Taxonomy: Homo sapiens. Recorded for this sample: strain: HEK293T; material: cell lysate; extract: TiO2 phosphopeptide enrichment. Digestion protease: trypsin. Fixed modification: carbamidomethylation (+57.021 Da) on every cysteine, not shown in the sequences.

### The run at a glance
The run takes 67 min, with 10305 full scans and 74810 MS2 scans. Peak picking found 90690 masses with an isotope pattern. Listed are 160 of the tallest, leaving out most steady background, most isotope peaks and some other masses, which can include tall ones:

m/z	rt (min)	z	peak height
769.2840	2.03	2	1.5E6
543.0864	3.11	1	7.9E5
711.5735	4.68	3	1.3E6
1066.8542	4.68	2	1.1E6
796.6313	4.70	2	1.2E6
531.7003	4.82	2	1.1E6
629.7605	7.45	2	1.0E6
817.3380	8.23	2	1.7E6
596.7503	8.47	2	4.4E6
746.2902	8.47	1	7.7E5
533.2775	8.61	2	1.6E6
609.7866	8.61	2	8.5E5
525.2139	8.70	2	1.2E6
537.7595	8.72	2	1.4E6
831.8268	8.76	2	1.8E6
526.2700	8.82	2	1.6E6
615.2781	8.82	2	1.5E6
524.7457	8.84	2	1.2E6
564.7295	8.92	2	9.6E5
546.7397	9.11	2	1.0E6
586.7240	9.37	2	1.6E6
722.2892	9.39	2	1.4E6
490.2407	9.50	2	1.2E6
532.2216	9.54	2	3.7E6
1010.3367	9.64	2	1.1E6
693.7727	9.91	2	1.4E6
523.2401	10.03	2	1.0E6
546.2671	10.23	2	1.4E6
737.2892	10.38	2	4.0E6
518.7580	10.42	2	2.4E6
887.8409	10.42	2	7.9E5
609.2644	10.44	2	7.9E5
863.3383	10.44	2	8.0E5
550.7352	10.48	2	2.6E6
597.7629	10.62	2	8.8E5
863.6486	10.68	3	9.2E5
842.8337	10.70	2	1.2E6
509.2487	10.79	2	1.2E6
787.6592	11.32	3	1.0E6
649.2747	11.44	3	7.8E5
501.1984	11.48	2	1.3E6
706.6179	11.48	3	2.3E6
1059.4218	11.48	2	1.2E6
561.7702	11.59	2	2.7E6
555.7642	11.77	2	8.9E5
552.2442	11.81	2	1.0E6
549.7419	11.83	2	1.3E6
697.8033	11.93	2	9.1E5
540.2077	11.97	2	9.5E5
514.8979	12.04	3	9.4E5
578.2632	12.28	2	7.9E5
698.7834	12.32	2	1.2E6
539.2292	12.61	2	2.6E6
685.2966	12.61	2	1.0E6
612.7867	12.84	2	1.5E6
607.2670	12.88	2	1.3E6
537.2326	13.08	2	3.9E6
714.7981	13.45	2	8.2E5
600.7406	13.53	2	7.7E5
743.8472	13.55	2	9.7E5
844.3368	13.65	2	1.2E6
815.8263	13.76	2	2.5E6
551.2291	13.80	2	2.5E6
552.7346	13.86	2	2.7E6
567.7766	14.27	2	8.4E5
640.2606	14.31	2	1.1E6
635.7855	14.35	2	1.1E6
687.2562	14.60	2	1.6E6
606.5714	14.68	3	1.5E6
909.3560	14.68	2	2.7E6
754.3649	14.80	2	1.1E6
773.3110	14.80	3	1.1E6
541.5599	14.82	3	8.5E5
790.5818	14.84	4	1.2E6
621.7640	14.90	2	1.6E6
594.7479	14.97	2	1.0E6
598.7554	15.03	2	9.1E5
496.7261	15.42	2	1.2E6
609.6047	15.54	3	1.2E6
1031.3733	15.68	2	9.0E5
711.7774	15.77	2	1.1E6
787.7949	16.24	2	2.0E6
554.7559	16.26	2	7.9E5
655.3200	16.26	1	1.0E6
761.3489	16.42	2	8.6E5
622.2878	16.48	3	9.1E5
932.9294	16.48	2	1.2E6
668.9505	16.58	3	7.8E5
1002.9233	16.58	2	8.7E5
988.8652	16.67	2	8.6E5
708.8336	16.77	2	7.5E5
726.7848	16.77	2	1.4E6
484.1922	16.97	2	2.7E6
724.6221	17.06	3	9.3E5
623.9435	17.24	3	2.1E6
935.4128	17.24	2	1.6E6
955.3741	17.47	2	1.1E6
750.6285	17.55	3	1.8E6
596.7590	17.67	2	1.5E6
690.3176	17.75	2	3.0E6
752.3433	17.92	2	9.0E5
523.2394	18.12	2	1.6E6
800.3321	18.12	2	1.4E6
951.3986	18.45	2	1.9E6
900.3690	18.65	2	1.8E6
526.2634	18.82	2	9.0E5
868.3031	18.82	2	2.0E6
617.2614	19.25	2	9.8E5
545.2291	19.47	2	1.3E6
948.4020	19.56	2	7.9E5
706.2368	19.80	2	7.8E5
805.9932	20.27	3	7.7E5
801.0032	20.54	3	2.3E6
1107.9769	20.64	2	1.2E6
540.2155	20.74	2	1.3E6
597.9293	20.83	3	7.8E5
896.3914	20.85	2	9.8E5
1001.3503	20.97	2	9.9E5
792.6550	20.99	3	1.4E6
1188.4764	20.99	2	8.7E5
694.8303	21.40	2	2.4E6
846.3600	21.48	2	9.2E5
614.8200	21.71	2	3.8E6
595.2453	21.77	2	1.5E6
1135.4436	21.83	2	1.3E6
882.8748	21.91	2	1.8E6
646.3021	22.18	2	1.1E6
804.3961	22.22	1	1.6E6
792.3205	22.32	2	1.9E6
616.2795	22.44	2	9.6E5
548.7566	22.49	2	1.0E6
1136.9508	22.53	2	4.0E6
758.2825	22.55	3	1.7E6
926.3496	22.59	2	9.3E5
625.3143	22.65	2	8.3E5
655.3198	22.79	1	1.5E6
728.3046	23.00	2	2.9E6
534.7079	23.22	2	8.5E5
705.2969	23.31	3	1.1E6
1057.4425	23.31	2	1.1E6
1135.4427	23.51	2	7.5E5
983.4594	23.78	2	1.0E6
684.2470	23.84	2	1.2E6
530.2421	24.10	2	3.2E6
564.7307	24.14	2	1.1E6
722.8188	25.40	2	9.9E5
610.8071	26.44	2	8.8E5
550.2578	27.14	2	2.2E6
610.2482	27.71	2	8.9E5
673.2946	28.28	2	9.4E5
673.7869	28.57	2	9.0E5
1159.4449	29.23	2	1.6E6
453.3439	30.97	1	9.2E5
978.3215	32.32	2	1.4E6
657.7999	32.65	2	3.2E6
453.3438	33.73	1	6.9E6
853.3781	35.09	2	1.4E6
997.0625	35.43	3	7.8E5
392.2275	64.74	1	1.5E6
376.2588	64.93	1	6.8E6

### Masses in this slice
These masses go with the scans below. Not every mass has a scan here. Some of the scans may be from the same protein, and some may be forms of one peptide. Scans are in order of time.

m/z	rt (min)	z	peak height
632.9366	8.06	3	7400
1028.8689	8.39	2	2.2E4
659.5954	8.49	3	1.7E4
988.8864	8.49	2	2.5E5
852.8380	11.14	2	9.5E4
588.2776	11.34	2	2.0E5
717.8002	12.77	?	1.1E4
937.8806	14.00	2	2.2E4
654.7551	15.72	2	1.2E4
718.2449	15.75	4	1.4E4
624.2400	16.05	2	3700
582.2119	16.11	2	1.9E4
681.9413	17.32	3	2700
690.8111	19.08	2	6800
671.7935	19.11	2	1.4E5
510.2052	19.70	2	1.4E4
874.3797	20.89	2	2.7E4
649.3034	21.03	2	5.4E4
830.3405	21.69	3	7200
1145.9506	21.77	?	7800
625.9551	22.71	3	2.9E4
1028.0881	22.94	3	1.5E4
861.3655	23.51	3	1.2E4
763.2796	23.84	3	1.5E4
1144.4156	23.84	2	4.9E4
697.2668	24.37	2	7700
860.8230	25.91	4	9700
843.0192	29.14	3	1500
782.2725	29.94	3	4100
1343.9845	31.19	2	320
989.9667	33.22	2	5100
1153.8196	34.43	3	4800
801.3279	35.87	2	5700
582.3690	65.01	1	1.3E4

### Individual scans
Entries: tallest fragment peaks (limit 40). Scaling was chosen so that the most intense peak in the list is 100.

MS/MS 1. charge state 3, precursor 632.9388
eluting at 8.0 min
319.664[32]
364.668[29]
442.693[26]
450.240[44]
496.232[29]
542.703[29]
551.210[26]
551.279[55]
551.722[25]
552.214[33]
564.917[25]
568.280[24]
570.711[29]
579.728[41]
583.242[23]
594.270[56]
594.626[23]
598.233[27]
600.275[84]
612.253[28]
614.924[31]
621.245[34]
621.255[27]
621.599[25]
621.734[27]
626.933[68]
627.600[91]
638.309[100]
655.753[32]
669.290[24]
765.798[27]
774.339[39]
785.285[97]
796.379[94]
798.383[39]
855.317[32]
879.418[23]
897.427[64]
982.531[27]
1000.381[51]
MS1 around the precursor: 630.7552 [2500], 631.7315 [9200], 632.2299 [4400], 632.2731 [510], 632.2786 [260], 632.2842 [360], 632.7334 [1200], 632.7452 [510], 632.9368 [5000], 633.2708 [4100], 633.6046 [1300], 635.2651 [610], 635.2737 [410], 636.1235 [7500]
What each peak is: 319.664 -> y6^2, 542.703 -> b10-17^2, 551.210 -> b10^2, 551.279 -> y5, 570.711 -> b11-18^2, 579.728 -> b11^2, 600.275 -> p-98^3, 621.245 -> b12-18^2, 621.734 -> b12-17^2, 626.933 -> p-18^3, 638.309 -> y6, 765.798 -> b15-18^2, 774.339 -> b8-98, 785.285 -> b7, 796.379 -> y8, 879.418 -> y9-18, 897.427 -> y9, 1000.381 -> b9
Match: SRTGSES[+79.9663]SQTGTSTTSSR
Reliability: tentative
Also possible: SRTGS[+79.9663]ESSQTGTSTTSSR (speculative); S[+79.9663]RTGSESSQTGTSTTSSR (speculative); SRT[+79.9663]GSESSQTGTSTTSSR (speculative)
Localization is not certain.
Protein: Eukaryotic translation initiation factor 4B (EIF4B, P23588)

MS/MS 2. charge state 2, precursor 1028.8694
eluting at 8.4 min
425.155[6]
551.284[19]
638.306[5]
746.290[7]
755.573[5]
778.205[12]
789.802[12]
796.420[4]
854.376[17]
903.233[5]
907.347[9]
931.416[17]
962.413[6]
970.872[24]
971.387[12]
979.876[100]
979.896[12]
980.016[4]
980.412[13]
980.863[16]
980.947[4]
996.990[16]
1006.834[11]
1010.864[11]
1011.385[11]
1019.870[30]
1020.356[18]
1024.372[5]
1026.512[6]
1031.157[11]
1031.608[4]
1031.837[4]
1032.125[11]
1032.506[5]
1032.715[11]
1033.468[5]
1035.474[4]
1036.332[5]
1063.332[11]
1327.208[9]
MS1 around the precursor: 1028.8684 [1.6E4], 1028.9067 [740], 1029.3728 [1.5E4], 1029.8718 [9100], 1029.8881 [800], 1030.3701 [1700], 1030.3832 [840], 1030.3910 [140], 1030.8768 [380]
What each peak is: -
Match: unassigned

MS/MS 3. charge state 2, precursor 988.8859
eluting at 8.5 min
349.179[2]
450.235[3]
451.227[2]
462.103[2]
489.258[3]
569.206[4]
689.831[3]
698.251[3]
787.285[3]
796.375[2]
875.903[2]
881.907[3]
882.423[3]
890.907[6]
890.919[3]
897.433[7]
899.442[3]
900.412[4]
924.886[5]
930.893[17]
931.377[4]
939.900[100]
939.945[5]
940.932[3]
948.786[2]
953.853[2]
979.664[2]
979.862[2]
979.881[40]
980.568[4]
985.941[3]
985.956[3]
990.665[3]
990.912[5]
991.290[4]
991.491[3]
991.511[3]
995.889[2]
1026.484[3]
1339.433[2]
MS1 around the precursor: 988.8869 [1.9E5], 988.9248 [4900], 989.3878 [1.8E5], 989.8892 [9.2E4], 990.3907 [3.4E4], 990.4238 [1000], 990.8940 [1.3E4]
What each peak is: 349.179 -> y3, 450.235 -> y4, 569.206 -> b5, 698.251 -> b6, 796.375 -> y8, 897.433 -> y9, 939.900 -> p-98^2, 979.881 -> p-18^2, 1339.433 -> b12
Match: S[+79.9663]RTGSES[+79.9663]SQTGTSTTSSR
Reliability: speculative
Also possible: S[+79.9663]RTGSESS[+79.9663]QTGTSTTSSR (speculative); SRTGS[+79.9663]ESS[+79.9663]QTGTSTTSSR (speculative); SRTGS[+79.9663]ES[+79.9663]SQTGTSTTSSR (speculative)
Localization is not certain.
Protein: Eukaryotic translation initiation factor 4B (EIF4B, P23588), if the peptide is right

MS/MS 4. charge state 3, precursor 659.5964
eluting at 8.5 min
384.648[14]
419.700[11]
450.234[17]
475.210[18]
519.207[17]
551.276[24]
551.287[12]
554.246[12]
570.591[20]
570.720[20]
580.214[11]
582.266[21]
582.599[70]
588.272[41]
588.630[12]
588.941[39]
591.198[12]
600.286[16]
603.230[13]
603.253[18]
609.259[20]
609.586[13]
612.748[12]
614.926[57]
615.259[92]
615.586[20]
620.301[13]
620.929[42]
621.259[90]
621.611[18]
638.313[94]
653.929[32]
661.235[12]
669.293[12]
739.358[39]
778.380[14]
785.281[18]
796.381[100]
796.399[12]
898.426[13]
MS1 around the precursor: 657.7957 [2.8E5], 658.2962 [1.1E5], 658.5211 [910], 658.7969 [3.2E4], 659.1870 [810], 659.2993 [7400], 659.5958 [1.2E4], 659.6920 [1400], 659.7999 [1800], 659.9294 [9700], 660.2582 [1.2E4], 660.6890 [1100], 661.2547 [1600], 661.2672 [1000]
What each peak is: 450.234 -> y4, 551.276 -> y5, 570.720 -> b11-98^2, 591.198 -> b10^2, 620.301 -> y6-18, 638.313 -> y6, 661.235 -> b12-18^2, 739.358 -> y7, 778.380 -> y8-18, 785.281 -> b7, 796.381 -> y8
Match: SRTGS[+79.9663]ESS[+79.9663]QTGTSTTSSR
Reliability: speculative
Also possible: S[+79.9663]RTGSESS[+79.9663]QTGTSTTSSR (speculative); SRTGSES[+79.9663]S[+79.9663]QTGTSTTSSR (speculative); SRT[+79.9663]GSESS[+79.9663]QTGTSTTSSR (speculative)
Localization is not certain.
Protein: Eukaryotic translation initiation factor 4B (EIF4B, P23588), if the peptide is right

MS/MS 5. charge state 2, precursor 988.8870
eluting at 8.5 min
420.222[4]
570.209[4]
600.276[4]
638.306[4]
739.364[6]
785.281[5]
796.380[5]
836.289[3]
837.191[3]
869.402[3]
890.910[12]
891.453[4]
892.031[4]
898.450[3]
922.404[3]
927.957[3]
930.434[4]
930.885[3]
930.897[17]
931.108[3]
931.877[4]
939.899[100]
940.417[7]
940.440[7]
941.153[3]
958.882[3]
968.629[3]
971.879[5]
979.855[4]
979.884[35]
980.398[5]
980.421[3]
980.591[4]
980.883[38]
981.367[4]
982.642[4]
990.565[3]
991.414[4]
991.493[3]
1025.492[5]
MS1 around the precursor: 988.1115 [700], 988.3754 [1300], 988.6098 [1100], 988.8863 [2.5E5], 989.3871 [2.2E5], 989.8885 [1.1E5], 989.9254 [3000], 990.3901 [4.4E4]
What each peak is: 600.276 -> b6-98, 638.306 -> y6, 739.364 -> y7, 785.281 -> b7, 796.380 -> y8, 939.899 -> p-98^2, 979.884 -> p-18^2, 1025.492 -> y10
Match: S[+79.9663]RTGSESS[+79.9663]QTGTSTTSSR
Reliability: speculative
Also possible: SRTGS[+79.9663]ESS[+79.9663]QTGTSTTSSR (speculative); SRTGSES[+79.9663]S[+79.9663]QTGTSTTSSR (speculative); SRT[+79.9663]GSESS[+79.9663]QTGTSTTSSR (speculative)
Localization is not certain.
Protein: Eukaryotic translation initiation factor 4B (EIF4B, P23588), if the peptide is right

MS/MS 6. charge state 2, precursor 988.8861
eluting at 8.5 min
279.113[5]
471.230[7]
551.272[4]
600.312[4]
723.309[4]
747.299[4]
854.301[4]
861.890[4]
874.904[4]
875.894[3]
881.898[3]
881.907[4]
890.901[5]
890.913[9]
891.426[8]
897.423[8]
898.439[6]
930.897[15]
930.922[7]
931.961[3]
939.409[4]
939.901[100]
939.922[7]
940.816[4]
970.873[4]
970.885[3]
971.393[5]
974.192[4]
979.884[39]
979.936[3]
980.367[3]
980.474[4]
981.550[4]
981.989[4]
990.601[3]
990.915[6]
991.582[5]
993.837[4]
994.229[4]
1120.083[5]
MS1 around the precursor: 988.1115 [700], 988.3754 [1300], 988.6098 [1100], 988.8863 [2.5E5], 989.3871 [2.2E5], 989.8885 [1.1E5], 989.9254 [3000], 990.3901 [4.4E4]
What each peak is: 471.230 -> b5-98, 551.272 -> y5, 854.301 -> b8-98, 897.423 -> y9, 939.901 -> p-98^2, 979.884 -> p-18^2, 980.367 -> p-17^2
Match: SRTGS[+79.9663]ESS[+79.9663]QTGTSTTSSR
Reliability: speculative
Also possible: SRTGS[+79.9663]ES[+79.9663]SQTGTSTTSSR (speculative); S[+79.9663]RTGSESS[+79.9663]QTGTSTTSSR (speculative); S[+79.9663]RTGSES[+79.9663]SQTGTSTTSSR (speculative)
Localization is not certain.
Protein: Eukaryotic translation initiation factor 4B (EIF4B, P23588), if the peptide is right

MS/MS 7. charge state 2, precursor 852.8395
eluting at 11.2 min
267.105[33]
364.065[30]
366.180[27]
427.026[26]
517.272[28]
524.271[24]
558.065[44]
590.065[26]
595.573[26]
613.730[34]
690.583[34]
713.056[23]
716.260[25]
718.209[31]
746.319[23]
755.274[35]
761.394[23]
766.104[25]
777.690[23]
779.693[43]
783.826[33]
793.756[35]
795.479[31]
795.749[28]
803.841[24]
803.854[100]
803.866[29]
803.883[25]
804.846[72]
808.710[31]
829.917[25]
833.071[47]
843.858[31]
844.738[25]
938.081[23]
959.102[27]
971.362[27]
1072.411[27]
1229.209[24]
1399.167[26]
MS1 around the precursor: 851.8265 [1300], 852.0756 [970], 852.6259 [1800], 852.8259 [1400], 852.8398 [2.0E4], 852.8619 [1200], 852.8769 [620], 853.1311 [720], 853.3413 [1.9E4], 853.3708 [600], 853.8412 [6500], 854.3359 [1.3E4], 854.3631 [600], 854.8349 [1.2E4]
What each peak is: 267.105 -> b2, 366.180 -> b3, 517.272 -> y5, 803.841 -> p-98^2
Match: HEVS[+79.9663]ASTQST[+79.9663]PASSR
Reliability: speculative
Also possible: HEVS[+79.9663]ASTQS[+79.9663]TPASSR (speculative); HEVSAS[+79.9663]TQST[+79.9663]PASSR (speculative); HEVS[+79.9663]AS[+79.9663]TQSTPASSR (speculative)
Localization is not certain.
Protein: Spectrin beta chain, non-erythrocytic 1 (SPTBN1, Q01082), if the peptide is right

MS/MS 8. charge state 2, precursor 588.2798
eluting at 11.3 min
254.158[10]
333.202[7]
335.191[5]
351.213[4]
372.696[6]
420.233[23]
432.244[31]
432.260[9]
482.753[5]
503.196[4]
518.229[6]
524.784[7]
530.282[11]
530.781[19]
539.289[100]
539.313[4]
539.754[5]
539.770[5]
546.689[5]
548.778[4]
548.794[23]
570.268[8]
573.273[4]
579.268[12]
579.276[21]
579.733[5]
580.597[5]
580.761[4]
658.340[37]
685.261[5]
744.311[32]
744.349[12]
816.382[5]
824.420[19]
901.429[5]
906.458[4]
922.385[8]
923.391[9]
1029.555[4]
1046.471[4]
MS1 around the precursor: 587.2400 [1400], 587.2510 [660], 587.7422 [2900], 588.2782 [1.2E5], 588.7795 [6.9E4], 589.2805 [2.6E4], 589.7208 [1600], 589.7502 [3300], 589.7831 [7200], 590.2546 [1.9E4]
What each peak is: 254.158 -> b2, 333.202 -> b3-18, 335.191 -> y3, 351.213 -> b3, 420.233 -> b4-98, 432.244 -> y4, 539.289 -> p-98^2, 579.268 -> p-18^2, 658.340 -> y6, 685.261 -> internal-PPS[+79.9663]PEP, 744.311 -> b6, 824.420 -> y8-98, 922.385 -> y8, 923.391 -> y8 13C
Match: RPPS[+79.9663]PEPSTK
Reliability: firm
Also possible: none close
Protein: Spectrin beta chain, non-erythrocytic 1 (SPTBN1, Q01082)

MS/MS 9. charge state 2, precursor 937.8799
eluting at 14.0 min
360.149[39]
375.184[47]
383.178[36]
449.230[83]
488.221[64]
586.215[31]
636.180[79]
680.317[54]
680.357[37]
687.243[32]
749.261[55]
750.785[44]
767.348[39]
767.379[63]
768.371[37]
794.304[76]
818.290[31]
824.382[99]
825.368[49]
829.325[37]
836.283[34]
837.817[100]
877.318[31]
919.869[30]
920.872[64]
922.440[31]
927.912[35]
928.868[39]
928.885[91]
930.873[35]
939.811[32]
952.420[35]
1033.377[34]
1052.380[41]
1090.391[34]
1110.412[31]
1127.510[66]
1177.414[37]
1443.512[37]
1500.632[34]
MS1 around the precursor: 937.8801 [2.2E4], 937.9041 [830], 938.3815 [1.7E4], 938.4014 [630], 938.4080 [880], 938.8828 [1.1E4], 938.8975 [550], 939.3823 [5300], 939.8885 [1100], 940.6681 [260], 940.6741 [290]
What each peak is: 360.149 -> internal-SSQG, 375.184 -> b4, 449.230 -> y4, 488.221 -> b5-18, 680.317 -> y7, 749.261 -> b6, 750.785 -> y14^2, 767.348 -> y8, 794.304 -> y15^2, 818.290 -> b7-18, 824.382 -> y9, 836.283 -> b7, 837.817 -> y16^2, 928.868 -> p-18^2, 952.420 -> y10, 1033.377 -> b9-18, 1090.391 -> b10-18, 1177.414 -> b11-18
Match: LSSSMY[+79.9663]SSQGSSGSSQSK
Reliability: firm
Also possible: none close
Protein: Mediator of RNA polymerase II transcription subunit 1 (MED1, Q15648)

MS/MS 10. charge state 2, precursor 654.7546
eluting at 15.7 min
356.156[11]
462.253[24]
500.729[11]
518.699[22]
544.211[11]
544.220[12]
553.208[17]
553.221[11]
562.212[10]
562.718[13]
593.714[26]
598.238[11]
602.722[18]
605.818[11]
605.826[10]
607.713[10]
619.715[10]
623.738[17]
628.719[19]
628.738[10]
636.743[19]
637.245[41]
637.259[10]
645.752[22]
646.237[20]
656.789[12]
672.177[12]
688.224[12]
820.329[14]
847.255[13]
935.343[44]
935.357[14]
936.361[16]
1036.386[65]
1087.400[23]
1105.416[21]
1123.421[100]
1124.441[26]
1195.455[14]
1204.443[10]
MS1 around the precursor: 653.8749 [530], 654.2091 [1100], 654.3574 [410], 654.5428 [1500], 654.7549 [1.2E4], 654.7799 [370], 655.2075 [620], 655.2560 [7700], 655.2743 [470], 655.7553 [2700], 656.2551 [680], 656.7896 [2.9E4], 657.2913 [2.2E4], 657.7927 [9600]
What each peak is: 356.156 -> b4-18, 462.253 -> y4, 518.699 -> y8^2, 553.208 -> y9-18^2, 562.212 -> y9^2, 562.718 -> y9^2 13C, 645.752 -> p-18^2, 646.237 -> p-17^2, 820.329 -> y6, 847.255 -> b7, 935.343 -> y7, 1036.386 -> y8, 1105.416 -> y9-18, 1123.421 -> y9
Match: NASTDY[+79.9663]DLSDK
Reliability: firm
Also possible: none close
Protein: Large ribosomal subunit protein uL3 (RPL3, P39023)

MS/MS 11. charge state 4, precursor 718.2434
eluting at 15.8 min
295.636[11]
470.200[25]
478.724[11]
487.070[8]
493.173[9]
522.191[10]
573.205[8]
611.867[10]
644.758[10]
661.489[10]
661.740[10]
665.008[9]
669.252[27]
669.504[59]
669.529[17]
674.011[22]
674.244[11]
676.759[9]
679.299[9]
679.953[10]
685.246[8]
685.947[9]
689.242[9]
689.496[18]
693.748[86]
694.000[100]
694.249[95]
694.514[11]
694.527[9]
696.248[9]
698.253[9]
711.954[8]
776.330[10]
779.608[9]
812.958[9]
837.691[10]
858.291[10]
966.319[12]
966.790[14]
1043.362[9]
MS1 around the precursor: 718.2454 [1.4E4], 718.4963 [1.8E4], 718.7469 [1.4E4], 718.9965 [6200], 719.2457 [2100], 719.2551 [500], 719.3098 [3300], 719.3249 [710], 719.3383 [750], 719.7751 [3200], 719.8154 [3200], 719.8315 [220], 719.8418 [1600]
What each peak is: -
Match: none found

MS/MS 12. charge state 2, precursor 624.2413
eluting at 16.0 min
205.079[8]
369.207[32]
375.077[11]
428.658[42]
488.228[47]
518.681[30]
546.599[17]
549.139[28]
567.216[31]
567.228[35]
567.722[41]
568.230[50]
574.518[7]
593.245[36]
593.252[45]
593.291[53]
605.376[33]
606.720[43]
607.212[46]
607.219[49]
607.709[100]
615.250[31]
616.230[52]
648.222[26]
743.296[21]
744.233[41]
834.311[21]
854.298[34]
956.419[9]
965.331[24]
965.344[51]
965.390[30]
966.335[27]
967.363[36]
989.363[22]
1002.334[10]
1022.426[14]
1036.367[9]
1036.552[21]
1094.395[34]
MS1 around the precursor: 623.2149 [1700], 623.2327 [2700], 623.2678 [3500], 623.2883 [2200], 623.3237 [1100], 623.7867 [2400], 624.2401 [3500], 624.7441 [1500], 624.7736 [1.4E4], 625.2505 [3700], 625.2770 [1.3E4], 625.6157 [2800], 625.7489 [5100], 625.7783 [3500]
What each peak is: 567.216 -> y9^2, 567.722 -> y9^2 13C, 744.233 -> b6, 834.311 -> y6, 965.344 -> y7, 1002.334 -> b8, 1036.367 -> y8
Match: NPAMY[+79.9663]SEEAR
Reliability: good
Also possible: none close
Protein: E3 ubiquitin-protein ligase XIAP (XIAP, P98170)

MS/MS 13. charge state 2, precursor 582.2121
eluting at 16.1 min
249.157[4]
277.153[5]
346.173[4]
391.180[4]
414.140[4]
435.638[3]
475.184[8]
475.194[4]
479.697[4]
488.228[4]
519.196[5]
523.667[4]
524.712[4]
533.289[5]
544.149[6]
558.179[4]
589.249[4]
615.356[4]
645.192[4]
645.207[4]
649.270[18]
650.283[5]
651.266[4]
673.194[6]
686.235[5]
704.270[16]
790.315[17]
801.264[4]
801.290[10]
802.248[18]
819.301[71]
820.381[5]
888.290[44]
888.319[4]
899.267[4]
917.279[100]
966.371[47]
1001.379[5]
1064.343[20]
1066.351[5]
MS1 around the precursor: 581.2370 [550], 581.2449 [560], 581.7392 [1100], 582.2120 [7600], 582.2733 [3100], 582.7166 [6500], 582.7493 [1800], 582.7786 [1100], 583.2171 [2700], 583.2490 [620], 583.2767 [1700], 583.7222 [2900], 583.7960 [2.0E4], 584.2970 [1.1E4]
What each peak is: 391.180 -> y3, 523.667 -> y8-18^2, 558.179 -> y4, 589.249 -> y5-98, 704.270 -> y6-98, 802.248 -> y6, 819.301 -> y7-98, 899.267 -> y7-18, 917.279 -> y7, 966.371 -> y8-98, 1064.343 -> y8
Match: VFDDES[+79.9663]DEK
Reliability: firm
Also possible: none close
Protein: 17S U2 SnRNP complex component HTATSF1 (HTATSF1, O43719)

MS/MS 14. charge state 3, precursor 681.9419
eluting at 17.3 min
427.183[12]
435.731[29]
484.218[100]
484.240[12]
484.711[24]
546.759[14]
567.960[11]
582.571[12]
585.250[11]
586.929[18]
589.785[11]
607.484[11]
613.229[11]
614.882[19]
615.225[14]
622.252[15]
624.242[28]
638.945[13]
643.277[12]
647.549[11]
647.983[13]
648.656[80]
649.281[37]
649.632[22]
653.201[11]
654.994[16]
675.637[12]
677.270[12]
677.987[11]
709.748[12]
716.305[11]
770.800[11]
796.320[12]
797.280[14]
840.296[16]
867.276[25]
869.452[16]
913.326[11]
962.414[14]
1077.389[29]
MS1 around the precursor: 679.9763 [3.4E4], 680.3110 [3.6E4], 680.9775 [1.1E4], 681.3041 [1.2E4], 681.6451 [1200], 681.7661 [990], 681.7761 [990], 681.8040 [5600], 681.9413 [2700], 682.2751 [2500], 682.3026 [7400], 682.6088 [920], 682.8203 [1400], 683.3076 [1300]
What each peak is: -
Match: unassigned

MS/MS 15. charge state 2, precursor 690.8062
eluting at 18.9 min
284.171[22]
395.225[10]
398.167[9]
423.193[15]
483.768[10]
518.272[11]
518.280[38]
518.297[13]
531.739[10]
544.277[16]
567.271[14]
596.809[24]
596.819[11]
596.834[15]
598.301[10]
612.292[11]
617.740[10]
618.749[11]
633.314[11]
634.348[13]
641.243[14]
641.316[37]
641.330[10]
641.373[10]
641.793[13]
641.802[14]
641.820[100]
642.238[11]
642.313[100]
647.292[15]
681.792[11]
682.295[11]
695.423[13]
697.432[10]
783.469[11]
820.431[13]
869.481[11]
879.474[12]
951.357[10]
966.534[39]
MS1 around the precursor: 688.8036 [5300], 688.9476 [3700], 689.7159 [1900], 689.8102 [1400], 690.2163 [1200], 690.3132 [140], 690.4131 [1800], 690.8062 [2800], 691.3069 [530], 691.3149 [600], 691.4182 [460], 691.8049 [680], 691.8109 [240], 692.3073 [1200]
What each peak is: 284.171 -> y2, 483.768 -> y9^2, 518.280 -> y10-98^2, 567.271 -> y10^2, 598.301 -> y11-98^2, 617.740 -> b11^2, 641.820 -> p-98^2, 647.292 -> y11^2, 681.792 -> p-18^2, 682.295 -> p-17^2, 695.423 -> y6, 869.481 -> y8, 951.357 -> b9-18, 966.534 -> y9
Match: SCS[+79.9663]PSSGIIQHK
Reliability: firm
Also possible: none close
Protein: Isoform 3 of Zinc finger protein 655 (ZNF655, Q8N720-3) (or a close relative)

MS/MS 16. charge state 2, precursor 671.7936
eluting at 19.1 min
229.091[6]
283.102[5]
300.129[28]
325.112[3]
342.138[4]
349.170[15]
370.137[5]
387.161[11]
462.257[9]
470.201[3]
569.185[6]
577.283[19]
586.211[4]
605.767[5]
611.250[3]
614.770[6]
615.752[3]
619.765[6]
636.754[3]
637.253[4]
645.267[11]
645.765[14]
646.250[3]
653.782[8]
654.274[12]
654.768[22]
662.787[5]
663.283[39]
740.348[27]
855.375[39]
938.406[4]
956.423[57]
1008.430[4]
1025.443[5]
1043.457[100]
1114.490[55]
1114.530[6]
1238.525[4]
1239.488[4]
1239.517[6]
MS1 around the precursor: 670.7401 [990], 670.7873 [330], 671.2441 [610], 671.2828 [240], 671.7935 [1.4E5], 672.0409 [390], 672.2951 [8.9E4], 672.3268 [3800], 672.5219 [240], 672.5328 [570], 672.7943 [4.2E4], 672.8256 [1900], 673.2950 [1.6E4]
What each peak is: 229.091 -> b2, 283.102 -> b3-17, 300.129 -> b3, 349.170 -> y3, 370.137 -> b4-17, 387.161 -> b4, 462.257 -> y4, 470.201 -> b5-18, 577.283 -> y5, 586.211 -> b6-17, 605.767 -> y11-18^2, 614.770 -> y11^2, 662.787 -> p-18^2, 663.283 -> p-17^2, 740.348 -> y6, 855.375 -> y7, 938.406 -> y8-18, 956.423 -> y8, 1025.443 -> y9-18, 1043.457 -> y9, 1114.490 -> y10
Match: NNASTDYDLSDK
Reliability: firm
Also possible: none close
Protein: Large ribosomal subunit protein uL3 (RPL3, P39023)

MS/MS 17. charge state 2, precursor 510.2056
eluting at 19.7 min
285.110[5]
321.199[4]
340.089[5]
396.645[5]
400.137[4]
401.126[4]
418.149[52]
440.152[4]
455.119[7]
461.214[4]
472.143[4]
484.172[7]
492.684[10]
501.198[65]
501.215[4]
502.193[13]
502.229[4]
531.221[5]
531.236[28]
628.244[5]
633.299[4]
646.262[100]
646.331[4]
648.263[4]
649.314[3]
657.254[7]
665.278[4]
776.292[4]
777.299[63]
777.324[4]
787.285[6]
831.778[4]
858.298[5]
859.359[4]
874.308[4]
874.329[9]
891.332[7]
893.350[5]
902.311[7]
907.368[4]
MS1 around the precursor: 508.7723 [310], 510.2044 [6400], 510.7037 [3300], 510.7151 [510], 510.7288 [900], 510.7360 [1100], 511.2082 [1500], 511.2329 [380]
What each peak is: 400.137 -> y2-18, 401.126 -> y2-17, 418.149 -> y2, 461.214 -> p-98^2, 472.143 -> b4-17, 501.198 -> p-18^2, 531.236 -> y3, 628.244 -> y4-18, 646.262 -> y4, 777.299 -> y5, 874.308 -> y6-17, 891.332 -> y6
Match: QNMDIY[+79.9663]R
Reliability: firm
Also possible: none close
Protein: RNA-binding protein 5 (RBM5, P52756)

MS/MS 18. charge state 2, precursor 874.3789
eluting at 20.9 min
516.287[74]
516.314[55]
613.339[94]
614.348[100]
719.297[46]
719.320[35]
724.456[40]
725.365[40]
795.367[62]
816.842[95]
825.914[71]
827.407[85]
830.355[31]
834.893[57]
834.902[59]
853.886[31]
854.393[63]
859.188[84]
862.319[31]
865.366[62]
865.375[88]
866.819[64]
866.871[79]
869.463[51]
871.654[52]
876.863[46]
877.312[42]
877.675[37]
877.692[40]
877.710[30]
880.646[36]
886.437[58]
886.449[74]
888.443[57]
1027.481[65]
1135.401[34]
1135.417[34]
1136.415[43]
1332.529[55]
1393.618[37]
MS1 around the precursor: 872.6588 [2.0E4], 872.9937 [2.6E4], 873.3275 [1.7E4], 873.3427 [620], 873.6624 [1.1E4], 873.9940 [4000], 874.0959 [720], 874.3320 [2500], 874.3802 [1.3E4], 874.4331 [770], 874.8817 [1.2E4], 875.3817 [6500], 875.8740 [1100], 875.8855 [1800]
What each peak is: 516.287 -> y4, 613.339 -> y5, 725.365 -> y6-17, 862.319 -> b6, 865.366 -> p-18^2, 886.437 -> y8, 1135.417 -> b9, 1136.415 -> b9 13C
Match: RAEY[+79.9663]FDGSEPVQNR
Reliability: tentative
Also possible: none close
Protein: Pre-mRNA-splicing factor SYF1 (XAB2, Q9HCS7), if the peptide is right

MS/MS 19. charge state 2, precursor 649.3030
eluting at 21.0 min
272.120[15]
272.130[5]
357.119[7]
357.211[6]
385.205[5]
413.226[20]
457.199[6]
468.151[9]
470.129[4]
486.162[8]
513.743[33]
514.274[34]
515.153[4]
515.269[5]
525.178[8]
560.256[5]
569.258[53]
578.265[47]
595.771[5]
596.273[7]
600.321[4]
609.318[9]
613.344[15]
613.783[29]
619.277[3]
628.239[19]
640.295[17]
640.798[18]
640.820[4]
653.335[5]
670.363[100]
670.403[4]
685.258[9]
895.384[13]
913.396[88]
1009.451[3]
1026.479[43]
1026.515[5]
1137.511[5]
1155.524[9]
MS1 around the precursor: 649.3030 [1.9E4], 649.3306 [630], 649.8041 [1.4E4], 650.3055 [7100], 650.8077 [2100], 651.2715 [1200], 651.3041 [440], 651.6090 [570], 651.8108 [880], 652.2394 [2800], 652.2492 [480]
What each peak is: 357.119 -> internal-IY[+79.9663], 357.211 -> a4, 385.205 -> b4, 413.226 -> y3, 457.199 -> y7^2, 468.151 -> internal-EIY[+79.9663]-18, 486.162 -> internal-EIY[+79.9663], 513.743 -> y8^2, 514.274 -> y4, 569.258 -> y9-18^2, 578.265 -> y9^2, 613.344 -> y5, 613.783 -> y10^2, 628.239 -> b5, 640.295 -> p-18^2, 640.798 -> p-18^2 13C, 653.335 -> y6-17, 670.363 -> y6, 685.258 -> b6, 895.384 -> y7-18, 913.396 -> y7, 1009.451 -> y8-17, 1026.479 -> y8, 1137.511 -> y9-18, 1155.524 -> y9
Match: AAEIY[+79.9663]GVTHTR
Reliability: firm
Also possible: none close
Protein: Pre-mRNA-splicing factor SYF1 (XAB2, Q9HCS7)

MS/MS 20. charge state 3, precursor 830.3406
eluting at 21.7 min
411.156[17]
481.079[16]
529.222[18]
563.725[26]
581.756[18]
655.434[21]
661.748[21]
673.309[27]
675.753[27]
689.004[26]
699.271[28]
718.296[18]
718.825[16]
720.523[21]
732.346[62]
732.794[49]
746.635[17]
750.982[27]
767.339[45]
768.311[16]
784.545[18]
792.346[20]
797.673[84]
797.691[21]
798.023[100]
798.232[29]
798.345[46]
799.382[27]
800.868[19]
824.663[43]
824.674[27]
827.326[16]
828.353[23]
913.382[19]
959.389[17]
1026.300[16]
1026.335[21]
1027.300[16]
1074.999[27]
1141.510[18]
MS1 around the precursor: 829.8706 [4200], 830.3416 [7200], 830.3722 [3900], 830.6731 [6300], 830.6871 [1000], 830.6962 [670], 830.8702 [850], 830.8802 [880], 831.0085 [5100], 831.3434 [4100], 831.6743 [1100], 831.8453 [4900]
What each peak is: 411.156 -> y3, 675.753 -> b11^2, 699.271 -> y7, 718.825 -> b13-98^2, 732.346 -> y14^2, 797.673 -> p-98^3, 800.868 -> y15^2, 824.663 -> p-17^3, 827.326 -> y8, 959.389 -> b17-17^2, 1026.300 -> b8, 1027.300 -> b8 13C
Match: [-17.0265]-QESCS[+79.9663]PHHPQVLAQQGSGSS[+79.9663]PK
Reliability: tentative
Also possible: [-17.0265]-QESCS[+79.9663]PHHPQVLAQQGSGS[+79.9663]SPK (speculative); [-17.0265]-QESCS[+79.9663]PHHPQVLAQQGS[+79.9663]GSSPK (speculative); [-17.0265]-QES[+79.9663]CSPHHPQVLAQQGSGSS[+79.9663]PK (speculative)
Localization is not certain.
Protein: Zinc finger protein 687 (ZNF687, Q8N1G0)

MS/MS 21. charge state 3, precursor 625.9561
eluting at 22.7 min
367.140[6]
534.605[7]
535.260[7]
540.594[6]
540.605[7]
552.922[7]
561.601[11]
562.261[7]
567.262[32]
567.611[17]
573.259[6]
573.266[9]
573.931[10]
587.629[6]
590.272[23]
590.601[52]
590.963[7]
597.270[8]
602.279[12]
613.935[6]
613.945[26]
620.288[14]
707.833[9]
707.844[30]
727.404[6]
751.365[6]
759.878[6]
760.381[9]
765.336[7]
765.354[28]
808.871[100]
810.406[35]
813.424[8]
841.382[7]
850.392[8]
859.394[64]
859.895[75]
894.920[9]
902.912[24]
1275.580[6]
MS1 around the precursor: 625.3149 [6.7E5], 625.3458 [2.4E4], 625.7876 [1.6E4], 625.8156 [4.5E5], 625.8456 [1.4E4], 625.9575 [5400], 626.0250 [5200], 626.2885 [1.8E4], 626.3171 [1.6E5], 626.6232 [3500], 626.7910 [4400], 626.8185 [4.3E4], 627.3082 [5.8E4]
What each peak is: 573.266 -> y14^3, 602.279 -> y15^3, 707.844 -> y11^2, 759.878 -> y13-98^2, 760.381 -> y13-98^2 13C, 765.354 -> y12^2, 808.871 -> y13^2, 810.406 -> y14-98^2, 813.424 -> y7-98, 850.392 -> y14-18^2, 859.394 -> y14^2, 859.895 -> y14^2 13C, 902.912 -> y15^2
Match: ASTSDYQVISDRQT[+79.9663]PK
Reliability: tentative
Also possible: ASTSDYQVIS[+79.9663]DRQTPK (speculative)
Localization is not certain.
Protein: Nucleoporin NUP35 (NUP35, Q8NFH5)

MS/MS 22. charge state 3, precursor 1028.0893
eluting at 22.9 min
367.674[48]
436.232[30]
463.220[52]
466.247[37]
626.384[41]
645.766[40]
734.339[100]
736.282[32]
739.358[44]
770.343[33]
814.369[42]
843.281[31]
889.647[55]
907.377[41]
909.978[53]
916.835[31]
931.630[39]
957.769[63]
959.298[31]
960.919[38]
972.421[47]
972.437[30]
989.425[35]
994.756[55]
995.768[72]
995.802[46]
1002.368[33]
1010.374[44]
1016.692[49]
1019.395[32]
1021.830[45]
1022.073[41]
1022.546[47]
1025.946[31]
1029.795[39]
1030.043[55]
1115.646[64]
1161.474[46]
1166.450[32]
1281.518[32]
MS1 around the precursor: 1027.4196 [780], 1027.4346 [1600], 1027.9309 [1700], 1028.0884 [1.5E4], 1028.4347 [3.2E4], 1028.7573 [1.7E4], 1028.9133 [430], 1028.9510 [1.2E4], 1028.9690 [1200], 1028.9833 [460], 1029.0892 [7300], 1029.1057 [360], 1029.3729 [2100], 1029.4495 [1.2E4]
What each peak is: -
Match: no reliable match

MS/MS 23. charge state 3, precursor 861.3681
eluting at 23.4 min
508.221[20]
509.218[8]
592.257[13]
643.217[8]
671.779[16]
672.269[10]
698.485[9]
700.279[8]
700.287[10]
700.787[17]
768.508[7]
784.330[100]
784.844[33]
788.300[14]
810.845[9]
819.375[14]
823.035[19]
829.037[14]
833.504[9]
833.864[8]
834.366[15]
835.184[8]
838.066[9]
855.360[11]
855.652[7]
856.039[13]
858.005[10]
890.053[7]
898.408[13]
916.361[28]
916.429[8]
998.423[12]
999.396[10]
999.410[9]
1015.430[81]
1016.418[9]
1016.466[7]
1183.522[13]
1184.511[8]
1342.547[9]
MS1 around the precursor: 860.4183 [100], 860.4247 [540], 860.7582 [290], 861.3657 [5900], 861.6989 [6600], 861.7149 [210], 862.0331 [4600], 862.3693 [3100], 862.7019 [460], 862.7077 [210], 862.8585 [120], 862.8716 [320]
What each peak is: 643.217 -> b6-17, 671.779 -> y12^2, 700.287 -> y13^2, 700.787 -> y13^2 13C, 784.330 -> y15^2, 788.300 -> b7, 819.375 -> y7, 833.864 -> y16^2, 834.366 -> y16^2 13C, 855.360 -> p-18^3, 916.361 -> b8, 1015.430 -> b9, 1183.522 -> b11, 1342.547 -> y12
Match: QENCGAQQVPAGPGTST[+79.9663]PPSS[+79.9663]PVR
Reliability: tentative
Also possible: QENCGAQQVPAGPGTS[+79.9663]TPPSS[+79.9663]PVR (speculative); QENCGAQQVPAGPGT[+79.9663]STPPSS[+79.9663]PVR (speculative); QENCGAQQVPAGPGTST[+79.9663]PPS[+79.9663]SPVR (speculative)
Localization is not certain.
Protein: tRNA-dihydrouridine(47) synthase [NAD(P)(+)]-like (DUS3L, Q96G46)

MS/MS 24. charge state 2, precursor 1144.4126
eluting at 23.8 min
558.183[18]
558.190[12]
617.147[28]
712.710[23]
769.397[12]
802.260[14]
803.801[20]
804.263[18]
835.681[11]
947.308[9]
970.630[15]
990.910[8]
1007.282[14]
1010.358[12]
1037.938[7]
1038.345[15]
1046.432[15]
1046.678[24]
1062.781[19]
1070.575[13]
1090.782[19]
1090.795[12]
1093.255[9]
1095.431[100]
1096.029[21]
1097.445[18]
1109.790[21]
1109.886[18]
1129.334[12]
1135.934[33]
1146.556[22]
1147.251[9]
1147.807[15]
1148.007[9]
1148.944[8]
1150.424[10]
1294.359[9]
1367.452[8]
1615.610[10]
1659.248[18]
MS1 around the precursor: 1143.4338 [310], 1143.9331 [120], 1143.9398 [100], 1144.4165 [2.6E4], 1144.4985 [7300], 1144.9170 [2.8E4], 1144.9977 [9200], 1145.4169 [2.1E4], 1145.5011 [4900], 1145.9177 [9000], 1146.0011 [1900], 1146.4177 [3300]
What each peak is: 558.183 -> y4, 802.260 -> y6, 1038.345 -> y16^2, 1095.431 -> b9, 1615.610 -> b13
Match: VLDEEGS[+79.9663]EREFDEDS[+79.9663]DEK
Reliability: good
Also possible: none close
Protein: 17S U2 SnRNP complex component HTATSF1 (HTATSF1, O43719)

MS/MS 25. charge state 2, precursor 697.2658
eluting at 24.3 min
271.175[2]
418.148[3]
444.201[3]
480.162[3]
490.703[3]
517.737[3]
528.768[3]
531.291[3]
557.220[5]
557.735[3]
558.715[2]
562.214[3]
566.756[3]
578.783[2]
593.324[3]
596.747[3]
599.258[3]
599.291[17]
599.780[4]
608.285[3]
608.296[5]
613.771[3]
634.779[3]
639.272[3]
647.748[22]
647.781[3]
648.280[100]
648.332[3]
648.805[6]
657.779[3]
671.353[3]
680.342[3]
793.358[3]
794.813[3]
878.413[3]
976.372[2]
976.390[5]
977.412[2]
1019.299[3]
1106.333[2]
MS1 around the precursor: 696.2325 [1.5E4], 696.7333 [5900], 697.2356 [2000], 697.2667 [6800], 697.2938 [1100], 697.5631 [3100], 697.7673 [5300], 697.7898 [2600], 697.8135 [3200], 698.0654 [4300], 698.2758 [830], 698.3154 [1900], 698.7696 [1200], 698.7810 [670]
What each peak is: 271.175 -> y2-17, 418.148 -> b3, 557.220 -> y9^2, 613.771 -> y10^2, 648.280 -> p-98^2, 680.342 -> y6, 878.413 -> y8-98, 976.372 -> y8, 1019.299 -> b8, 1106.333 -> b9
Match: S[+79.9663]LHS[+79.9663]ESSMSLR
Reliability: good
Also possible: none close
Protein: E3 ubiquitin-protein ligase TRAF7 (TRAF7, Q6Q0C0)

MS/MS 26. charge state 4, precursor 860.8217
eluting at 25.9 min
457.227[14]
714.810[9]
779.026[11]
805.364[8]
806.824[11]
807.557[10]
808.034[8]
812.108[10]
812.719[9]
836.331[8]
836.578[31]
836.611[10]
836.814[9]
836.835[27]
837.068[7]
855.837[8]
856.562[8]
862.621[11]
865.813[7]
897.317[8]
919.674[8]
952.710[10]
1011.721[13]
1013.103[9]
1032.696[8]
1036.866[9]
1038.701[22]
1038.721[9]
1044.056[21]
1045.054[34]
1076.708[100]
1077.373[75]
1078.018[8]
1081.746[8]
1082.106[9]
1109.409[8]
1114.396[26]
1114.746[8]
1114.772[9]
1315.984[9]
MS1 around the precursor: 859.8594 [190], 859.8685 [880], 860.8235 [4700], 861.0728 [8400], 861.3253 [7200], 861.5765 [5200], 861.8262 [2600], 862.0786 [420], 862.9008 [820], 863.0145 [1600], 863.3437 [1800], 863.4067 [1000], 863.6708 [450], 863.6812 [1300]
What each peak is: 457.227 -> b4, 779.026 -> y24^4, 806.824 -> y13-98^2, 856.562 -> p-17^4, 865.813 -> b14^2, 1076.708 -> y25^3, 1114.396 -> y26^3, 1315.984 -> y20^2
Match: VLDEEGS[+79.9663]EREFDEDSDEKEEEEDT[+79.9663]YEK
Reliability: speculative
Also possible: VLDEEGS[+79.9663]EREFDEDS[+79.9663]DEKEEEEDTYEK (speculative); VLDEEGS[+79.9663]EREFDEDSDEKEEEEDTY[+79.9663]EK (speculative)
Localization is not certain.
Protein: 17S U2 SnRNP complex component HTATSF1 (HTATSF1, O43719), if the peptide is right

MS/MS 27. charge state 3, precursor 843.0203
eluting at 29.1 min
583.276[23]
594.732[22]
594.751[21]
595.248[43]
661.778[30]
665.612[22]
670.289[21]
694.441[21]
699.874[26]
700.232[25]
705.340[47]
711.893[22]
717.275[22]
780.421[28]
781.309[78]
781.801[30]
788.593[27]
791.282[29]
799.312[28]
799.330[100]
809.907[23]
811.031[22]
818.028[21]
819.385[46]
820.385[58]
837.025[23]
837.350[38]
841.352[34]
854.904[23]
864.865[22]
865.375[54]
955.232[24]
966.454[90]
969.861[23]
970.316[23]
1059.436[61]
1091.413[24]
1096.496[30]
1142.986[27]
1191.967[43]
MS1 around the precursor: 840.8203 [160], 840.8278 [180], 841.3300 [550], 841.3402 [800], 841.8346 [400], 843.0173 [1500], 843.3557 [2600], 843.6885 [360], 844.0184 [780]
What each peak is: 594.751 -> b10^2, 661.778 -> y11-17^2, 670.289 -> b6, 705.340 -> y6, 781.309 -> b13^2, 799.330 -> b7, 819.385 -> y7, 837.025 -> p-18^3, 837.350 -> p-17^3, 864.865 -> y14^2, 966.454 -> y8, 1059.436 -> b9, 1091.413 -> y18-17^2
Match: KLSS[+79.9663]SSEPYEEDEFNDDQSIK
Reliability: speculative
Also possible: KLS[+79.9663]SSSEPYEEDEFNDDQSIK (speculative); KLSSS[+79.9663]SEPYEEDEFNDDQSIK (speculative); KLSSSS[+79.9663]EPYEEDEFNDDQSIK (speculative)
Localization is not certain.
Protein: SWI/SNF-related matrix-associated actin-dependent regulator of chromatin subfamily A containing DEAD/H box 1 (SMARCAD1, Q9H4L7)

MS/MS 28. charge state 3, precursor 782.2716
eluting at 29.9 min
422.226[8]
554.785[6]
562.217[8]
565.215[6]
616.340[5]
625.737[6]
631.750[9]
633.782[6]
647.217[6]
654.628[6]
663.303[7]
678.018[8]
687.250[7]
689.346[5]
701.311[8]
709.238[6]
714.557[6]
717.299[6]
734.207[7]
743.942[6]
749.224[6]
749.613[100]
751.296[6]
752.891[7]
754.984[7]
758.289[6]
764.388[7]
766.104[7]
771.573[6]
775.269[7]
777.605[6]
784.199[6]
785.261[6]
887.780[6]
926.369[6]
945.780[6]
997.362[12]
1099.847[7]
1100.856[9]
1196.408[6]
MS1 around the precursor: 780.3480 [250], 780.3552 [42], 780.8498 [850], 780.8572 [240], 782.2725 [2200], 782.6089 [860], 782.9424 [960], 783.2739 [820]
What each peak is: 625.737 -> b10-98^2, 701.311 -> y5, 709.238 -> b11-98^2, 749.224 -> b11-18^2, 749.613 -> p-98^3, 758.289 -> b6-98, 997.362 -> y7, 1099.847 -> b16^2, 1196.408 -> y9-17
Match: T[+79.9663]NREDCFESES[+79.9663]EDEFYK
Reliability: tentative
Also possible: TNREDCFES[+79.9663]ES[+79.9663]EDEFYK (speculative); T[+79.9663]NREDCFESESEDEFY[+79.9663]K (speculative); TNREDCFES[+79.9663]ESEDEFY[+79.9663]K (speculative)
Localization is not certain.
Protein: G-protein coupled receptor-associated sorting protein 2 (GPRASP2, Q96D09)

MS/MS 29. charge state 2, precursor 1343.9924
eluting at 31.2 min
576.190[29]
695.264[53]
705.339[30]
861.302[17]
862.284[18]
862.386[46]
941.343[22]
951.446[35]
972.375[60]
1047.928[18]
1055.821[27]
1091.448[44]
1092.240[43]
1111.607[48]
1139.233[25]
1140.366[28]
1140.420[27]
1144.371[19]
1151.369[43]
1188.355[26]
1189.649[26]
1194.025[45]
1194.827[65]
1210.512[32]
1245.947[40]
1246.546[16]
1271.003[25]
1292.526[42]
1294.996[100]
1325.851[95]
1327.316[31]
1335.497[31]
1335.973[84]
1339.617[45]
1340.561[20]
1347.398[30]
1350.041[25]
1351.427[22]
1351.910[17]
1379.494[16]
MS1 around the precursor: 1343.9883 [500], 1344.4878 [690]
What each peak is: 705.339 -> y6, 1210.512 -> y10, 1294.996 -> p-98^2, 1335.497 -> p-17^2, 1379.494 -> b11-98
Match: KLS[+79.9663]SSS[+79.9663]EPY[+79.9663]EEDEFNDDQSIK
Reliability: speculative
Also possible: KLSS[+79.9663]SS[+79.9663]EPY[+79.9663]EEDEFNDDQSIK (speculative); KLSSS[+79.9663]S[+79.9663]EPY[+79.9663]EEDEFNDDQSIK (speculative)
Localization is not certain.
Protein: SWI/SNF-related matrix-associated actin-dependent regulator of chromatin subfamily A containing DEAD/H box 1 (SMARCAD1, Q9H4L7), if the peptide is right

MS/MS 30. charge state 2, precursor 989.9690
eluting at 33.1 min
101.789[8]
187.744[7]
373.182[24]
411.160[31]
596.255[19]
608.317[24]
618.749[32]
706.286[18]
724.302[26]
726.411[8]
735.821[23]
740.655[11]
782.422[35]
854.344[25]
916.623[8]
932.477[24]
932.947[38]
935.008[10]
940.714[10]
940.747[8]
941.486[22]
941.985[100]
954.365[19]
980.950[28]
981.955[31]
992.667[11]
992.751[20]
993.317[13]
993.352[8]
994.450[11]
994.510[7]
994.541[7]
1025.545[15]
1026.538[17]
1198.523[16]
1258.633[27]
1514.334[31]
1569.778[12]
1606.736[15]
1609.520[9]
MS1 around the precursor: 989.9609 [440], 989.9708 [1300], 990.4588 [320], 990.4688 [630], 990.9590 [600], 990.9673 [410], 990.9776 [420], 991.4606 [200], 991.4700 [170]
What each peak is: 373.182 -> b3, 411.160 -> y3, 706.286 -> y6-18, 724.302 -> y6, 954.365 -> y8, 980.950 -> p-18^2, 1025.545 -> b9, 1198.523 -> y10, 1606.736 -> y14
Match: SERPPTILMTEEPSS[+79.9663]PK
Reliability: tentative
Also possible: SERPPTILMTEEPS[+79.9663]SPK (speculative)
Localization is not certain.
Protein: F-actin-uncapping protein LRRC16A (CARMIL1, Q5VZK9)

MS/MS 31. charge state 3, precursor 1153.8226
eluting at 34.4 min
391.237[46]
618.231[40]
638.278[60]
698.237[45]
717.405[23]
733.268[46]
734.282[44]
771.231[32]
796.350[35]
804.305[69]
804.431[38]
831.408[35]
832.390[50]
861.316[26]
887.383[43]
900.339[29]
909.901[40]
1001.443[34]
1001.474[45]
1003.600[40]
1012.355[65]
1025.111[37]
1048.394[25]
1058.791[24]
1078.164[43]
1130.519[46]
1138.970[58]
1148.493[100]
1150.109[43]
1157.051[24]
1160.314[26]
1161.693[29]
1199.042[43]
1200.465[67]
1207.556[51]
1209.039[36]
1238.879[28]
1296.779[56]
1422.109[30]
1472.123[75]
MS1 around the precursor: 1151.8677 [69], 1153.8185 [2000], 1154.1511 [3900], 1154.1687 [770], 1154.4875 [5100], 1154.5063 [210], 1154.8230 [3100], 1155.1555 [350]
What each peak is: 618.231 -> b6, 733.268 -> b7, 804.305 -> b8, 804.431 -> y6, 861.316 -> b9, 900.339 -> b10-18, 1472.123 -> y26^2
Match: DGDTQTDAGGEPDSLGQQPTDTPY[+79.9663]EWDLDKK
Reliability: speculative
Also possible: DGDTQTDAGGEPDSLGQQPTDT[+79.9663]PYEWDLDKK (speculative); DGDTQTDAGGEPDSLGQQPT[+79.9663]DTPYEWDLDKK (speculative); DGDTQTDAGGEPDS[+79.9663]LGQQPTDTPYEWDLDKK (speculative)
Localization is not certain.
Protein: 17S U2 SnRNP complex component HTATSF1 (HTATSF1, O43719), if the peptide is right

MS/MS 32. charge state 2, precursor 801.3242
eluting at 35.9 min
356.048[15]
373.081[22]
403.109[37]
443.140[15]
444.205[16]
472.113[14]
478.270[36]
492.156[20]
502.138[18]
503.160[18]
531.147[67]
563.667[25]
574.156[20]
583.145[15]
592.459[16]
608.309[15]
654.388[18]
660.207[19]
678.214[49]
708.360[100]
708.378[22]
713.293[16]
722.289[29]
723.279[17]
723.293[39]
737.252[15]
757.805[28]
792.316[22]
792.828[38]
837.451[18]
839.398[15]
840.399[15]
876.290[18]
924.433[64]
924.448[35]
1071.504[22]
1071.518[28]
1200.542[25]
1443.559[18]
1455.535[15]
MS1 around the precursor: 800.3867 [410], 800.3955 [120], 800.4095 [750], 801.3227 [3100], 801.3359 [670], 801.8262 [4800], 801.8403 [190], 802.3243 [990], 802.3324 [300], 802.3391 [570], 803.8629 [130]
What each peak is: 373.081 -> internal-Y[+79.9663]E, 478.270 -> y4, 531.147 -> b4, 660.207 -> b5-18, 678.214 -> b5, 708.360 -> y6, 713.293 -> y11-18^2, 722.289 -> y11^2, 757.805 -> y12^2, 792.316 -> p-18^2, 876.290 -> b7-18, 924.433 -> y8, 1071.504 -> y9, 1200.542 -> y10, 1443.559 -> y11, 1455.535 -> b12
Match: SAY[+79.9663]EFSETESMLK
Reliability: firm
Also possible: none close
Protein: Leukotriene A-4 hydrolase (LTA4H, P09960)

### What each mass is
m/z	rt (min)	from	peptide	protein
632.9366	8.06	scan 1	SRTGSES[+79.9663]SQTGTSTTSSR (site uncertain)	EIF4B
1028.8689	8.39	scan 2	unknown	-
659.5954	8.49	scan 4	SRTGS[+79.9663]ESS[+79.9663]QTGTSTTSSR (only a guess)	EIF4B, if the peptide is right
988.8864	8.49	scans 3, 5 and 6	S[+79.9663]RTGSESS[+79.9663]QTGTSTTSSR (only a guess)	EIF4B, if the peptide is right
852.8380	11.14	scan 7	HEVS[+79.9663]ASTQST[+79.9663]PASSR (only a guess)	SPTBN1, if the peptide is right
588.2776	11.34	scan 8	RPPS[+79.9663]PEPSTK	SPTBN1
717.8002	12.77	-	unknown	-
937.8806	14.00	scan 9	LSSSMY[+79.9663]SSQGSSGSSQSK	MED1
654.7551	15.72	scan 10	NASTDY[+79.9663]DLSDK	RPL3
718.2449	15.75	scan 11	unknown	-
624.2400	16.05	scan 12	NPAMY[+79.9663]SEEAR	XIAP
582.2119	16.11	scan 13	VFDDES[+79.9663]DEK	HTATSF1
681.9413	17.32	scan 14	unknown	-
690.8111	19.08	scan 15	SCS[+79.9663]PSSGIIQHK	ZNF655 (or a close relative)
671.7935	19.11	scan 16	NNASTDYDLSDK	RPL3
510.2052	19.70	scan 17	QNMDIY[+79.9663]R	RBM5
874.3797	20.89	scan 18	RAEY[+79.9663]FDGSEPVQNR (uncertain)	XAB2, if the peptide is right
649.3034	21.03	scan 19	AAEIY[+79.9663]GVTHTR	XAB2
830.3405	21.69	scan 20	[-17.0265]-QESCS[+79.9663]PHHPQVLAQQGSGSS[+79.9663]PK (site uncertain)	ZNF687
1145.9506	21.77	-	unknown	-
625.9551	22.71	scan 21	ASTSDYQVISDRQT[+79.9663]PK (site uncertain)	NUP35
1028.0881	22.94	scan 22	unknown	-
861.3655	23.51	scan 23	QENCGAQQVPAGPGTST[+79.9663]PPSS[+79.9663]PVR (site uncertain)	DUS3L
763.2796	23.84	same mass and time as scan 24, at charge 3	VLDEEGS[+79.9663]EREFDEDS[+79.9663]DEK	HTATSF1
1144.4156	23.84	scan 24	VLDEEGS[+79.9663]EREFDEDS[+79.9663]DEK	HTATSF1
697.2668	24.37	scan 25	S[+79.9663]LHS[+79.9663]ESSMSLR	TRAF7
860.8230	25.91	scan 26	VLDEEGS[+79.9663]EREFDEDSDEKEEEEDT[+79.9663]YEK (only a guess)	HTATSF1, if the peptide is right
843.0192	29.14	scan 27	KLSS[+79.9663]SSEPYEEDEFNDDQSIK (site uncertain)	SMARCAD1
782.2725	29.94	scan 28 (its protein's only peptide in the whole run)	T[+79.9663]NREDCFESES[+79.9663]EDEFYK (site uncertain)	GPRASP2 (rests on one peptide)
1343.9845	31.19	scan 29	KLS[+79.9663]SSS[+79.9663]EPY[+79.9663]EEDEFNDDQSIK (only a guess)	SMARCAD1, if the peptide is right
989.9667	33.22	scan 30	SERPPTILMTEEPSS[+79.9663]PK (site uncertain)	CARMIL1
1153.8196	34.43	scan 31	DGDTQTDAGGEPDSLGQQPTDTPY[+79.9663]EWDLDKK (only a guess)	HTATSF1, if the peptide is right
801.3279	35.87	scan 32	SAY[+79.9663]EFSETESMLK	LTA4H
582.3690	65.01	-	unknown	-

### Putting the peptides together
- Scans 10 and 16: 2 peptides of Large ribosomal subunit protein uL3 (RPL3, P39023). These scans cover residues 301-312 of its 403 residues.
- Scans 13 and 24: 2 peptides of 17S U2 SnRNP complex component HTATSF1 (HTATSF1, O43719). These scans cover residues 610-627 and 637-645 of its 755 residues. Scans 26 and 31 may belong here too.